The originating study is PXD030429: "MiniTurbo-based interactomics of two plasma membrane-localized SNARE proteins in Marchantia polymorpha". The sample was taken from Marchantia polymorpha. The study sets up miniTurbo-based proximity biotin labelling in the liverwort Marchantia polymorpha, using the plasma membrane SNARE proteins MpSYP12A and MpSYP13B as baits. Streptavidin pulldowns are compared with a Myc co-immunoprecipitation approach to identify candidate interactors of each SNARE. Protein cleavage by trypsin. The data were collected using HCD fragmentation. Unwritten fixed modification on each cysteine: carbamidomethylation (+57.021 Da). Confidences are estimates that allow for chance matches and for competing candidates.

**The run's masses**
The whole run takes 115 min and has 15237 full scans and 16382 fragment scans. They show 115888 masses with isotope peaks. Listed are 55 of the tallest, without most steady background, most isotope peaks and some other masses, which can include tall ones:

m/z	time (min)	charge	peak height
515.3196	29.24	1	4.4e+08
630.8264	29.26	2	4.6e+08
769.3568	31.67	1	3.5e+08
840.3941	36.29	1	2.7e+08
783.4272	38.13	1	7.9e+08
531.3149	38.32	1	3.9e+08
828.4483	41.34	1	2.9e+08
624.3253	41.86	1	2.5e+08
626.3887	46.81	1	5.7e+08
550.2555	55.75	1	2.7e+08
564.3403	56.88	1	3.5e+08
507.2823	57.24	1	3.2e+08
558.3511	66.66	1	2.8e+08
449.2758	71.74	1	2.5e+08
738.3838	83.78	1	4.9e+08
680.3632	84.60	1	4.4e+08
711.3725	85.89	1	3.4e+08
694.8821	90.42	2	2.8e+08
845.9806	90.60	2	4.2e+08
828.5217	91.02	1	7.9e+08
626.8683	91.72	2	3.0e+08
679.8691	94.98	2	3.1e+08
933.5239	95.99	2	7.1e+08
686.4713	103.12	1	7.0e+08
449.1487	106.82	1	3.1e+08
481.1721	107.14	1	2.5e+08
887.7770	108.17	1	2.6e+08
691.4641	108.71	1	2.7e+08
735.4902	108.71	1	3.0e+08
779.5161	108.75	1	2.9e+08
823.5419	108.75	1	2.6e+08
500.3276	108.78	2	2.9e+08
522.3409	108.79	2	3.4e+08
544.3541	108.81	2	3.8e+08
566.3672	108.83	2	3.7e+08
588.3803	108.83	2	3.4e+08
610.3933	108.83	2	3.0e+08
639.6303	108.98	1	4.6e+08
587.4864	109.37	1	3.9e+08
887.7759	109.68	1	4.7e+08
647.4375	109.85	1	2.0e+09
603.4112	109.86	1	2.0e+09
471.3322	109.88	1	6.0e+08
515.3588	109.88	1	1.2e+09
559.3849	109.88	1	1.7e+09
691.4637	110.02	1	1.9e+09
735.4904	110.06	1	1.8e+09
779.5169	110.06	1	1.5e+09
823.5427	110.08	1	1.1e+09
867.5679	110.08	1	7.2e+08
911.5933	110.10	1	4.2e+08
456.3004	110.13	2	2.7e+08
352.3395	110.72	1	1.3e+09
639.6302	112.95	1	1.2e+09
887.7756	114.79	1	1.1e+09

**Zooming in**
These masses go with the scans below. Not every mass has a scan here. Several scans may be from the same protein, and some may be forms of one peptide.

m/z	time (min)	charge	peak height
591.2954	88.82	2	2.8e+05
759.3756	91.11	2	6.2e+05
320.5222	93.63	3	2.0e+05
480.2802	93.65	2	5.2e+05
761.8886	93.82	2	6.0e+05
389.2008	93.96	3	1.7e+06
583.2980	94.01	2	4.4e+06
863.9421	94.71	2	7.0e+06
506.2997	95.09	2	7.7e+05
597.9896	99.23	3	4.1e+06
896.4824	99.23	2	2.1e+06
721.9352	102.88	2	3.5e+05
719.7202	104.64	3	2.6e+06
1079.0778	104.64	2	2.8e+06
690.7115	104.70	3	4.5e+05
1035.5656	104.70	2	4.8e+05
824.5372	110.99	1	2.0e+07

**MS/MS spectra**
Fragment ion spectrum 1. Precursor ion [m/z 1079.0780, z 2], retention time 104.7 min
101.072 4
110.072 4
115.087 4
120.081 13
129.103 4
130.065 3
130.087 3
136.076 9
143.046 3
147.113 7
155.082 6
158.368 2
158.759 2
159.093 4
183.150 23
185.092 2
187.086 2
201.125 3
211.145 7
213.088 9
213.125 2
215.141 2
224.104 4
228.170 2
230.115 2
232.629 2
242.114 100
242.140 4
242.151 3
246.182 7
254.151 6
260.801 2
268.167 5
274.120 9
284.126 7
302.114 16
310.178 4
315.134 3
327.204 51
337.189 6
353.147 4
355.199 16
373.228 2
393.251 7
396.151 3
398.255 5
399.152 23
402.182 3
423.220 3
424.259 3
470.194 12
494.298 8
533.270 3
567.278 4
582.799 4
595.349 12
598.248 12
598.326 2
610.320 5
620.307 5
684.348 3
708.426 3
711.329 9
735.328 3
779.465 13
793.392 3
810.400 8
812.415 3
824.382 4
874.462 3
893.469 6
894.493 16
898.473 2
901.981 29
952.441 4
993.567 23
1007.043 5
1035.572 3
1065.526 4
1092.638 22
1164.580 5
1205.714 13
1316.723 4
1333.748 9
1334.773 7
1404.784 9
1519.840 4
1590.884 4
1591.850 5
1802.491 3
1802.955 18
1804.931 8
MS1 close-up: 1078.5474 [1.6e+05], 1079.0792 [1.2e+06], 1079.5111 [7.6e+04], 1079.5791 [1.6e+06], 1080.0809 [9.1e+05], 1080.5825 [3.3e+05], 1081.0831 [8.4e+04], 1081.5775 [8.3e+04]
ID: SGPLPDADAQLVVDALTTFVK (confidence 99%)
Ion assignments:
101.072	imm. Q
120.081	imm. F
129.103	y1-H2O
130.087	y1-NH3
147.113	y1
155.082	int. GP
183.150	int. PL-CO
185.092	int. PD-CO
211.145	int. PL
213.088	int. PD
215.141	int. LT
224.104	b3-H2O
228.170	y2-H2O
242.114	b3
242.151	int. QL
246.182	y2
268.167	int. GPL
284.126	int. PDA
327.204	a4
337.189	b4-H2O
355.199	b4
393.251	y3
399.152	int. PDAD
494.298	y4
567.278	b6
595.349	y5
598.248	int. PDADAQ
620.307	b7-H2O
708.426	y6
735.328	b8-H2O
779.465	y7
824.382	b9
893.469	y17-NH3²⁺
894.493	y8
901.981	y17²⁺
952.441	b10
993.567	y9
1007.043	y19²⁺
1035.572	y20²⁺
1065.526	b11
1092.638	y10
1164.580	b12
1205.714	y11
1519.840	y14
1590.884	y15
1802.955	y17

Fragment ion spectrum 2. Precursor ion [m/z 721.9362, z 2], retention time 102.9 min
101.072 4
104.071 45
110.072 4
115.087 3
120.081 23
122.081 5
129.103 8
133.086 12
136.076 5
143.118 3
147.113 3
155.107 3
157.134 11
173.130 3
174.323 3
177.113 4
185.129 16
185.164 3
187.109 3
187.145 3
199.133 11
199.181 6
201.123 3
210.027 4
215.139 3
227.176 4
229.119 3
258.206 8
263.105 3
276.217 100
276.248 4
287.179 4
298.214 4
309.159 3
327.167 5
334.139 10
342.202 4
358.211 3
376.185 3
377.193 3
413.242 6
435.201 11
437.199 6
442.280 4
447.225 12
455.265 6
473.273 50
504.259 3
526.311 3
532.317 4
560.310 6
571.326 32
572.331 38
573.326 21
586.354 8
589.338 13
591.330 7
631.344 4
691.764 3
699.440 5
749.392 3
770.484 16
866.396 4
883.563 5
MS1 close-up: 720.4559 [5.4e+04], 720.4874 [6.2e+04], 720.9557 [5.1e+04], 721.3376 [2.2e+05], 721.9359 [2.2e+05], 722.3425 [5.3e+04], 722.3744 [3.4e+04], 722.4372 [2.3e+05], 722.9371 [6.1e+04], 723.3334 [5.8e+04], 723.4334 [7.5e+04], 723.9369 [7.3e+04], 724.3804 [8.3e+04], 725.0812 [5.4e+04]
ID: LAFDLIALIPTQK (confidence 99%)
Ion assignments:
101.072	imm. Q
120.081	imm. F
129.103	y1-H2O
147.113	y1
157.134	a2
185.129	b2
298.214	int. LIA
309.159	int. PTQ-H2O
327.167	int. PTQ
334.139	int. AFD
342.202	int. DLI
358.211	y3-H2O
376.185	int. FDL
413.242	int. DLIA
442.280	y8²⁺
447.225	b4
455.265	y4-H2O
473.273	y4
532.317	a5
560.310	b5
586.354	y5
699.440	y6
770.484	y7
883.563	y8

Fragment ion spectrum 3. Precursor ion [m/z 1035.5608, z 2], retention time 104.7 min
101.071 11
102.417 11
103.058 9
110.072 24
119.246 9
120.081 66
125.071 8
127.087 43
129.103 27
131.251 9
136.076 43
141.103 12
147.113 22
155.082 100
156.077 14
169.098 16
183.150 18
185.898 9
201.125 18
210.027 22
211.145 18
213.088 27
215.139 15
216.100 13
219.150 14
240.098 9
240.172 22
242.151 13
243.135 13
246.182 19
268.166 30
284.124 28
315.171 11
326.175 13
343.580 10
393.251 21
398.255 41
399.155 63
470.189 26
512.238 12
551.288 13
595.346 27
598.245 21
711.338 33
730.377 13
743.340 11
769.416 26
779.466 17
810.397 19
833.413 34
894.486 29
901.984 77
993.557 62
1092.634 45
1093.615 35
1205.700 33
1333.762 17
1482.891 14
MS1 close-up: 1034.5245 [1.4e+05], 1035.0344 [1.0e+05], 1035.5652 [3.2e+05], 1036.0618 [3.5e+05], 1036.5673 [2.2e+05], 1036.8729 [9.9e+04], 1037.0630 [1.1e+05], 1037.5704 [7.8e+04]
Compared with scan 1, this peptide measures about 87.03 Da lighter. Recurring here: scan 1's y2, y3, y5, y7, y8, y9, y10 and y17²⁺. Shifted by that mass: that scan's b3 to 155.082 (b2 here), b4 to 268.166 (b3 here).
ID: GPLPDADAQLVVDALTTFVK (confidence 99%)
Ion assignments:
101.071	imm. Q
120.081	imm. F
127.087	a2
129.103	y1-H2O
147.113	y1
155.082	b2
183.150	int. PL-CO
211.145	int. PL
213.088	int. PD
215.139	int. LT
240.172	a3
242.151	int. QL
246.182	y2
268.166	b3
284.124	int. PDA
393.251	y3
399.155	int. PDAD
470.189	int. PDADA
551.288	b6
595.346	y5
598.245	int. PDADAQ
779.466	y7
894.486	y8
901.984	y17²⁺
993.557	y9
1092.634	y10
1333.762	y12

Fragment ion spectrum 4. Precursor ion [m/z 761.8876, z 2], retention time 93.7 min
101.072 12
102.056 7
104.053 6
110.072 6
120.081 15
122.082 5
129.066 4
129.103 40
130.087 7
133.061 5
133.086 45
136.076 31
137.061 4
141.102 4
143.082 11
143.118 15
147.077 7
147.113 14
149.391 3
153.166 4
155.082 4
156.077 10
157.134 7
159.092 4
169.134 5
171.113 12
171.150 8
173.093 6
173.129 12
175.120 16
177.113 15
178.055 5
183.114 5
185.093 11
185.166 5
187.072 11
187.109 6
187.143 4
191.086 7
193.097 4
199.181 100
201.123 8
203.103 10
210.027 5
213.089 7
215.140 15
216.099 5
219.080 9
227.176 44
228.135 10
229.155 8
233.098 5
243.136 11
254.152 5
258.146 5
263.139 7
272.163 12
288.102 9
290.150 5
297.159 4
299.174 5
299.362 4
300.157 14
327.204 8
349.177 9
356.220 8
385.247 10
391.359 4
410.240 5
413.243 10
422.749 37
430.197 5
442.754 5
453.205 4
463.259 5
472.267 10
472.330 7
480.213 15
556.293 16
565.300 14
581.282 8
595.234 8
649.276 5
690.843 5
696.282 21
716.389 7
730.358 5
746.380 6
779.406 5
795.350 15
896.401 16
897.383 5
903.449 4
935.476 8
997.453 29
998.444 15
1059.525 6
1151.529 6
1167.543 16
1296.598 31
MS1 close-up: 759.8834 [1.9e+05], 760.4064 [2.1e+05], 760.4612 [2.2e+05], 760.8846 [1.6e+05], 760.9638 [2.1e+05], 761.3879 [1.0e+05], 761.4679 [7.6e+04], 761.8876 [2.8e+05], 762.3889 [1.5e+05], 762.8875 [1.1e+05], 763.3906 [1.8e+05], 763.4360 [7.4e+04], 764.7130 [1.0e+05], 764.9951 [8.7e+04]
ID: IIEGLTTVTDMSDK (confidence 99%)
Ion assignments:
102.056	imm. E
104.053	imm. M
129.103	y1-H2O
130.087	y1-NH3
147.113	y1
199.181	a2
227.176	b2
254.152	int. GLT-H2O
272.163	int. GLT
300.157	int. IEG
349.177	y3
356.220	b3
385.247	a4
413.243	b4
480.213	y4
595.234	y5
696.282	y6
795.350	y7
896.401	y8
997.453	y9
1167.543	y11
1296.598	y12

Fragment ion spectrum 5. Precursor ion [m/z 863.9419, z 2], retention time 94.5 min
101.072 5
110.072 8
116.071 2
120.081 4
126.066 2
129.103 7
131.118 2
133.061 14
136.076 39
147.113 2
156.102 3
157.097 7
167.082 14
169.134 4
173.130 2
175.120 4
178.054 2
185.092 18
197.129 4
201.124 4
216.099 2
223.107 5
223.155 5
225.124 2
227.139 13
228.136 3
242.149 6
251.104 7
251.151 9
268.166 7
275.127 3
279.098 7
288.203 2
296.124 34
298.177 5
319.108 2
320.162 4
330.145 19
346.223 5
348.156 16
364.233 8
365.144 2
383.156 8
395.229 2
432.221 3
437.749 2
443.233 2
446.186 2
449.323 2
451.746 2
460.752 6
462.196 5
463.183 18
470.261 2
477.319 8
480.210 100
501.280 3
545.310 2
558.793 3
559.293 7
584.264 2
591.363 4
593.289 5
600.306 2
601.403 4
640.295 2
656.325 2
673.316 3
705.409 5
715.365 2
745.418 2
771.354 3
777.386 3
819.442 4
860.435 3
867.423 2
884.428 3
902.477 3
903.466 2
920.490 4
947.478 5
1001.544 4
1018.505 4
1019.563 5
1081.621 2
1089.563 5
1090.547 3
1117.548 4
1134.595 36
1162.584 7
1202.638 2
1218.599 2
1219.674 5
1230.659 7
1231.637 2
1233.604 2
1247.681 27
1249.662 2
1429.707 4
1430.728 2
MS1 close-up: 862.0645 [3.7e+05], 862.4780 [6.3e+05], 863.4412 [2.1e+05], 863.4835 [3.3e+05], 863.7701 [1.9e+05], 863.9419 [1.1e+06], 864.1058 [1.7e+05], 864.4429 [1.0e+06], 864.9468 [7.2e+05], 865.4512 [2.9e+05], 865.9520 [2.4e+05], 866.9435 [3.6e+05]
ID: HILINNNTVDIPSYN (confidence 99%)
Ion assignments:
110.072	imm. H
133.061	y1
136.076	imm. Y
157.097	int. PS-CO
167.082	int. PS-H2O
173.130	int. TV-CO
185.092	int. PS
201.124	int. TV
216.099	int. NT
223.107	int. SY-CO
223.155	a2
228.136	int. IN
251.104	int. SY
251.151	b2
279.098	y2-NH3
296.124	y2
298.177	int. IPS
330.145	int. PSY-H2O
346.223	b3-H2O
348.156	int. PSY
364.233	b3
365.144	y3-H2O
383.156	y3
449.323	a4
451.746	b8-H2O²⁺
460.752	b8²⁺
462.196	y4-H2O
463.183	y4-NH3
477.319	b4
480.210	y4
501.280	b9-H2O²⁺
558.793	b10-H2O²⁺
559.293	b10-NH3²⁺
591.363	b5
593.289	y5
705.409	b6
819.442	b7
902.477	b8-H2O
903.466	b8-NH3
920.490	b8
1001.544	b9-H2O
1019.563	b9
1134.595	b10
1219.674	a11
1230.659	b11-NH3
1247.681	b11

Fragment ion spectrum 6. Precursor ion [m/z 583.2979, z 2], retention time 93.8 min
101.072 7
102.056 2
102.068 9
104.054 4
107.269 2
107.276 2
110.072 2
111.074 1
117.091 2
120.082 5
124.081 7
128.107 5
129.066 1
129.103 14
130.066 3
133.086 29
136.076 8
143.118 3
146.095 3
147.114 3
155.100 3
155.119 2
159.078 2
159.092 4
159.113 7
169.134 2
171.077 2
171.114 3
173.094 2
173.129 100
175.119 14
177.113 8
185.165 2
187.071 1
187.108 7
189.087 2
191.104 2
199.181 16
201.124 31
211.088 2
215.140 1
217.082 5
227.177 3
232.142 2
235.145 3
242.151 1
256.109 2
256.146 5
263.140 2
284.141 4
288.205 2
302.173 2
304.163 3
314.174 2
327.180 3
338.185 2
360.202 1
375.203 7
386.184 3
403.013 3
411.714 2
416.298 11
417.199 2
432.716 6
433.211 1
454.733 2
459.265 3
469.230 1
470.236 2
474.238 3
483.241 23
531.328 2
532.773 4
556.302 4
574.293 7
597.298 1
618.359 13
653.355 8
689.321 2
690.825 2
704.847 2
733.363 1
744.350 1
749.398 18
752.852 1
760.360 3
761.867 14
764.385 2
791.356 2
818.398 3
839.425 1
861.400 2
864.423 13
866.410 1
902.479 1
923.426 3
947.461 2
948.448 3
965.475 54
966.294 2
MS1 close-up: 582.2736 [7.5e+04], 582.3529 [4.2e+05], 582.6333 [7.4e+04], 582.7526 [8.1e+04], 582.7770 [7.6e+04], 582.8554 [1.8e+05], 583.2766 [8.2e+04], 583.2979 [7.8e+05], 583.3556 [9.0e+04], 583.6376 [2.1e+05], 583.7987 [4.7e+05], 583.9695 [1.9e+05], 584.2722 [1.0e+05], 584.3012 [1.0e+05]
ID: TVTDMSDKLR (confidence 99%)
Ion assignments:
104.054	imm. M
173.129	a2
175.119	y1
189.087	int. TD-CO
201.124	b2
217.082	int. TD
288.205	y2
302.173	b3
375.203	y6²⁺
416.298	y3
417.199	b4
432.716	y7²⁺
474.238	y8-H2O²⁺
483.241	y8²⁺
531.328	y4
532.773	y9²⁺
574.293	precursor-H2O²⁺
618.359	y5
749.398	y6
864.423	y7
947.461	y8-H2O
948.448	y8-NH3
965.475	y8

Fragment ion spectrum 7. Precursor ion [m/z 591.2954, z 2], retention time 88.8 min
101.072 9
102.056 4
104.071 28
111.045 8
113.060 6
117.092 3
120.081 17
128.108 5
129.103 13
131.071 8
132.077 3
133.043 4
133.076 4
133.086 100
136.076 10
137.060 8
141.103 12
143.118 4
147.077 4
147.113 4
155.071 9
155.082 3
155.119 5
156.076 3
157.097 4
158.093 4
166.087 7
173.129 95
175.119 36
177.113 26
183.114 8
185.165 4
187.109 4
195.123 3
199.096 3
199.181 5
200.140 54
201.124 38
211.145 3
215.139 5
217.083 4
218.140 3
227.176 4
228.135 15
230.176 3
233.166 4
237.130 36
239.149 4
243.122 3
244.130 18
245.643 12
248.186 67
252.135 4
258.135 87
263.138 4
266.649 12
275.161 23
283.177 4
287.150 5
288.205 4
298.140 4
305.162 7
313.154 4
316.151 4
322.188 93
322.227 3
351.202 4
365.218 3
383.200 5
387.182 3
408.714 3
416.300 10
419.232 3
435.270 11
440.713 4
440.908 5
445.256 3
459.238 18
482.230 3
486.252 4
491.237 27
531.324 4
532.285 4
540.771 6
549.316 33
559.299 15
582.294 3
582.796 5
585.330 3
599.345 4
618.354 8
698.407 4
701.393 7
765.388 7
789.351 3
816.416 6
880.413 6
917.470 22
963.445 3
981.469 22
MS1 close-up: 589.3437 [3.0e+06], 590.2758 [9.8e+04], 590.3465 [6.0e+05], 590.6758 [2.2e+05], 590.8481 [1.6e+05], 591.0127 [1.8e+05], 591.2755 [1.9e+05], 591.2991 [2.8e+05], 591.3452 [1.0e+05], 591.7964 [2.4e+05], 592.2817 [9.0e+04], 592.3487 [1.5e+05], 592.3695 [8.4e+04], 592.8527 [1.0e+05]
Relative to scan 6, this peptide measures about 15.99 Da heavier. The peaks in common include scan 6's b2, y1, y2, y3, y4 and y5. Moved by the same mass, divided by the ion's charge: scan 6's y6 to 765.388, y6²⁺ to 383.200, y7 to 880.413, y7²⁺ to 440.713, y8 to 981.469.
ID: TVTDM[+15.9949]SDKLR (confidence 99%)
Ion assignments:
158.093	y1-NH3
173.129	a2
175.119	y1
183.114	b2-H2O
201.124	b2
288.205	y2
298.140	int. VTD-H2O
316.151	int. VTD
351.202	y6-CH4SO²⁺
383.200	y6²⁺
408.714	y7-CH4SO²⁺
416.300	y3
440.713	y7²⁺
459.238	y8-CH4SO²⁺
482.230	y8-H2O²⁺
491.237	y8²⁺
531.324	y4
540.771	y9²⁺
559.299	precursor-CH4SO²⁺
582.294	precursor-H2O²⁺
618.354	y5
701.393	y6-CH4SO
765.388	y6
816.416	y7-CH4SO
880.413	y7
917.470	y8-CH4SO
981.469	y8

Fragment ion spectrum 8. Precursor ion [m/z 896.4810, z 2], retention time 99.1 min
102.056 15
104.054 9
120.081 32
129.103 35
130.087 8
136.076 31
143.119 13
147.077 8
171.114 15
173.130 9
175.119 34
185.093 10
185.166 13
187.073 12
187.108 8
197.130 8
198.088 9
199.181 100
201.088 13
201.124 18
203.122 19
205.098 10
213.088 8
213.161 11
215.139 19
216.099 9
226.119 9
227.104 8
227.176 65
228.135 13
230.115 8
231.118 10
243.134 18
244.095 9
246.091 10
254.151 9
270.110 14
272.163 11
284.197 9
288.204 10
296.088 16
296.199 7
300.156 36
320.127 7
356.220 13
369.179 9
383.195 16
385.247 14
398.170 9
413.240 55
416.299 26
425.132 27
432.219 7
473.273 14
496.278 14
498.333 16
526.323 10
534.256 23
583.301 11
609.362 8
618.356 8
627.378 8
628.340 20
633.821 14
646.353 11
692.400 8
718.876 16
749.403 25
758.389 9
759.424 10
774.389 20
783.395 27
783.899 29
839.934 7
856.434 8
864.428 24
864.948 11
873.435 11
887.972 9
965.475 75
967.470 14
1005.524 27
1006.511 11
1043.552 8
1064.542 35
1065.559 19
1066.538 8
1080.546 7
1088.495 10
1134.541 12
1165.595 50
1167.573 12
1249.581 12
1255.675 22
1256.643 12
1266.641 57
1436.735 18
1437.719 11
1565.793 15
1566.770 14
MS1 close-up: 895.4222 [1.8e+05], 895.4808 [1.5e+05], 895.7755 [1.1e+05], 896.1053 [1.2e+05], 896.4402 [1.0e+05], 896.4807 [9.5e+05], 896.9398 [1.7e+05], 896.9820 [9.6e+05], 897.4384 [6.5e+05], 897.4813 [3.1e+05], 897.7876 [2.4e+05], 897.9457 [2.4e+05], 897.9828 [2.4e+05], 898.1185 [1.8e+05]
Compared with scan 4, the neutral mass is about 269.19 Da heavier. The peaks in common include scan 4's b2, b3 and b4. Shifted by that mass: that scan's y1 to 416.299 (y3 here), y3 to 618.356 (y5 here), y4 to 749.403 (y6 here), y5 to 864.428 (y7 here), y6 to 965.475 (y8 here).
ID: IIEGLTTVTDMSDKLR (confidence 99%)
Ion assignments:
102.056	imm. E
104.054	imm. M
143.119	int. GL-CO
171.114	int. GL
173.130	int. TV-CO
175.119	y1
187.073	int. EG
197.130	int. LT-H2O
199.181	a2
201.124	int. TV
215.139	int. LT
227.176	b2
243.134	int. IE
254.151	int. GLT-H2O
272.163	int. GLT
288.204	y2
300.156	int. IEG
356.220	b3
385.247	a4
413.240	b4
416.299	y3
498.333	a5
526.323	b5
583.301	y10²⁺
609.362	b6-H2O
618.356	y5
627.378	b6
633.821	y11²⁺
718.876	y13²⁺
749.403	y6
774.389	y14-H2O²⁺
783.395	y14²⁺
783.899	y14²⁺ 13C
839.934	y15²⁺
864.428	y7
887.972	precursor-NH3²⁺
965.475	y8
1043.552	b10
1064.542	y9
1165.595	y10
1266.641	y11
1436.735	y13
1565.793	y14

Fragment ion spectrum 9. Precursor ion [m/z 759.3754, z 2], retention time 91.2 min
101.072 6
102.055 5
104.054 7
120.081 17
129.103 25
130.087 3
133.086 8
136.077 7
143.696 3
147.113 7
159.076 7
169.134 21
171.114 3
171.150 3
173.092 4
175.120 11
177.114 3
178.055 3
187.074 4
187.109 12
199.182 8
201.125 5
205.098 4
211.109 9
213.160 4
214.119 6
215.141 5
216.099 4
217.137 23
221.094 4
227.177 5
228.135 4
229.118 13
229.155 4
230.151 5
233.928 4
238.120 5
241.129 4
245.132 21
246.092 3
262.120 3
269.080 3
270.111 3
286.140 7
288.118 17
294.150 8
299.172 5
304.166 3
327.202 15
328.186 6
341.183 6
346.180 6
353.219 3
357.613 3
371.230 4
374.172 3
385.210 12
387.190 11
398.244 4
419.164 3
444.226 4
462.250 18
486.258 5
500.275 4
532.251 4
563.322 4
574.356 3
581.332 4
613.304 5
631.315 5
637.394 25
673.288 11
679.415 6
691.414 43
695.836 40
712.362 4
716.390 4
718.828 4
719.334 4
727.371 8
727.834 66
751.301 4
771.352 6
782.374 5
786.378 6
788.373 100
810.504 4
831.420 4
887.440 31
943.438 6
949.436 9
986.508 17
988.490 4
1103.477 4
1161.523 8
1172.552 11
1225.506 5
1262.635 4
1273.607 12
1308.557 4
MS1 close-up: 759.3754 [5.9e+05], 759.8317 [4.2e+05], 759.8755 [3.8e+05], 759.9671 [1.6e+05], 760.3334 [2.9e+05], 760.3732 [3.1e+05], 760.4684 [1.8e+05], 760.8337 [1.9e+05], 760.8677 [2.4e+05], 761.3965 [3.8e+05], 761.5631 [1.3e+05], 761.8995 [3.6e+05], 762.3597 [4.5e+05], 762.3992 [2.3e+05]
ID: LMTGEVVPNDGMVR (confidence 99%)
Ion assignments:
102.055	imm. E
104.054	imm. M
175.120	y1
217.137	a2
245.132	b2
270.111	int. TGE-H2O
286.140	int. GEV
288.118	int. TGE
328.186	int. EVV
346.180	b3
385.210	int. GEVV
387.190	int. TGEV
419.164	int. MTGE
444.226	y8²⁺
462.250	y4
532.251	b5
613.304	b6-H2O
631.315	b6
712.362	b7-H2O
771.352	y7-NH3
788.373	y7
887.440	y8
986.508	y9
1273.607	y12

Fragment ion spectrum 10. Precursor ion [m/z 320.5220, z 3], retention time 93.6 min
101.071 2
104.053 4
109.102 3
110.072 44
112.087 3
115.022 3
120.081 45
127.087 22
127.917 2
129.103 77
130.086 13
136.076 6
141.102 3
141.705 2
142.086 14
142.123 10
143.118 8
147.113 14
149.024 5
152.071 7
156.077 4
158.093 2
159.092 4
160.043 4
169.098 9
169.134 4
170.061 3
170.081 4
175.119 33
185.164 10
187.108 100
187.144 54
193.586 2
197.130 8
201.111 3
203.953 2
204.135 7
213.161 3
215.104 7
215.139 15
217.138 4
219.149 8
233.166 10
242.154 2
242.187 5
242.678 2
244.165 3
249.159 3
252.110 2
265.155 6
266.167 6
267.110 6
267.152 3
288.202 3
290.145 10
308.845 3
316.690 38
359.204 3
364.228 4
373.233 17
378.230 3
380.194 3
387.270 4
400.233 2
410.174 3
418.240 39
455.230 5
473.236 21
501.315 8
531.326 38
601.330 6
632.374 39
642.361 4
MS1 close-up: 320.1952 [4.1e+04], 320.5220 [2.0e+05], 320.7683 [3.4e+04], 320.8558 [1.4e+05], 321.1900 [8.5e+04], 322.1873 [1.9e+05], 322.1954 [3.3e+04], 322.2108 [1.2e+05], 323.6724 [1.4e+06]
ID: DVITIKDR (confidence 99%)
Ion assignments:
112.087	imm. R-NH3
158.093	y1-NH3
175.119	y1
187.108	a2
201.111	y3-NH3²⁺
215.104	b2
249.159	y6³⁺
266.167	y4²⁺
290.145	y2
316.690	y5²⁺
364.228	y6-H2O²⁺
373.233	y6²⁺
400.233	y3-H2O
418.240	y3
531.326	y4
632.374	y5

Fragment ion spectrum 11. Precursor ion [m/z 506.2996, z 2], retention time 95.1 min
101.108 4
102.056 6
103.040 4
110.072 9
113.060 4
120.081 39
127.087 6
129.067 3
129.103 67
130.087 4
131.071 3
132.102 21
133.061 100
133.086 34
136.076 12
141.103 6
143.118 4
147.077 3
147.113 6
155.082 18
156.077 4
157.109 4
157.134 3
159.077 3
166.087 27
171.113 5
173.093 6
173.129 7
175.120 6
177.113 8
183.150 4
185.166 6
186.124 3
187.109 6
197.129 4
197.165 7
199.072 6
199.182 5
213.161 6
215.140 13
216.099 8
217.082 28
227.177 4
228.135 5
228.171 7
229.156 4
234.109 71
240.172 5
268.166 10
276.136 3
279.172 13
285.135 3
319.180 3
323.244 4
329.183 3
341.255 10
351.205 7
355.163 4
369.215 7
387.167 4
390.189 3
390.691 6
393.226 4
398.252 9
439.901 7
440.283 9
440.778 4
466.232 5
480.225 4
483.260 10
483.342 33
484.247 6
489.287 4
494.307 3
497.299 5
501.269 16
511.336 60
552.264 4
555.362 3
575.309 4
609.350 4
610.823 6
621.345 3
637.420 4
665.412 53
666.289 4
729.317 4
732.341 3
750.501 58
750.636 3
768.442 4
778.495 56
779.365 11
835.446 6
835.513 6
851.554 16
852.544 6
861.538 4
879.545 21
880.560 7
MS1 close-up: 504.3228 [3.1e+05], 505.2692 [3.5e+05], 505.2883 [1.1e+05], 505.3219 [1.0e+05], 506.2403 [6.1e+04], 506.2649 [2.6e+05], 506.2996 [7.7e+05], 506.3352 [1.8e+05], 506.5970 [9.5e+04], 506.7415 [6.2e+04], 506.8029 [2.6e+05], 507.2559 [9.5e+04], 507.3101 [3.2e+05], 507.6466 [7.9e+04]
ID: RLGALPGLTN (confidence 99%)
Ion assignments:
133.061	y1
216.099	y2-H2O
217.082	y2-NH3
234.109	y2
268.166	int. LPG
329.183	y3-H2O
369.215	int. PGLT
398.252	b4
483.260	y5-H2O
483.342	a5
494.307	b5-NH3
497.299	precursor-H2O²⁺
501.269	y5
511.336	b5
637.420	a7
665.412	b7
750.501	a8
778.495	b8
851.554	a9
861.538	b9-H2O
879.545	b9

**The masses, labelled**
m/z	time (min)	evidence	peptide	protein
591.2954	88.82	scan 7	TVTDM[+15.9949]SDKLR	Uncharacterized protein (A0A2R6WC40)
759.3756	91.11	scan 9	LMTGEVVPNDGMVR	ABC transporter domain-containing protein (A0A176VG92)
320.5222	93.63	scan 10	DVITIKDR	rps4
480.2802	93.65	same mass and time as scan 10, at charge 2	DVITIKDR	rps4
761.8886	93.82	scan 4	IIEGLTTVTDMSDK	Uncharacterized protein (A0A2R6WC40)
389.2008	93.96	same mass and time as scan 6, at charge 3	TVTDMSDKLR	Uncharacterized protein (A0A2R6WC40)
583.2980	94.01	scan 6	TVTDMSDKLR	Uncharacterized protein (A0A2R6WC40)
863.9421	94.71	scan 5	HILINNNTVDIPSYN	rps4
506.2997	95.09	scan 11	RLGALPGLTN	rps4
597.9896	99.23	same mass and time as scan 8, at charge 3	IIEGLTTVTDMSDKLR	Uncharacterized protein (A0A2R6WC40)
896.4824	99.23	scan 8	IIEGLTTVTDMSDKLR	Uncharacterized protein (A0A2R6WC40)
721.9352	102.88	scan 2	LAFDLIALIPTQK	Uncharacterized protein (A0A2R6WC40)
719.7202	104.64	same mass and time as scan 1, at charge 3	SGPLPDADAQLVVDALTTFVK	Uncharacterized protein (A0A2R6WC40)
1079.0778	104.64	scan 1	SGPLPDADAQLVVDALTTFVK	Uncharacterized protein (A0A2R6WC40)
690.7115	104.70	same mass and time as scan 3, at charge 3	GPLPDADAQLVVDALTTFVK	Uncharacterized protein (A0A2R6WC40)
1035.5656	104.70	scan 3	GPLPDADAQLVVDALTTFVK	Uncharacterized protein (A0A2R6WC40)
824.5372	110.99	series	likely an ethoxylated polymer, in a series 44.026 Da apart in neutral mass	-

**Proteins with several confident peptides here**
- Scans 1, 2, 3, 4, 6, 7 and 8: 6 peptides of Uncharacterized protein (MARPO_0112s0050, A0A2R6WC40). These scans cover residues 220-229, 270-290, 329-341 and 382-397 of its 1076 residues.
- Scans 5, 10 and 11: 3 peptides of Small ribosomal subunit protein uS4c (rps4, P06358). These scans cover residues 14-23, 116-130 and 135-142 of its 202 residues.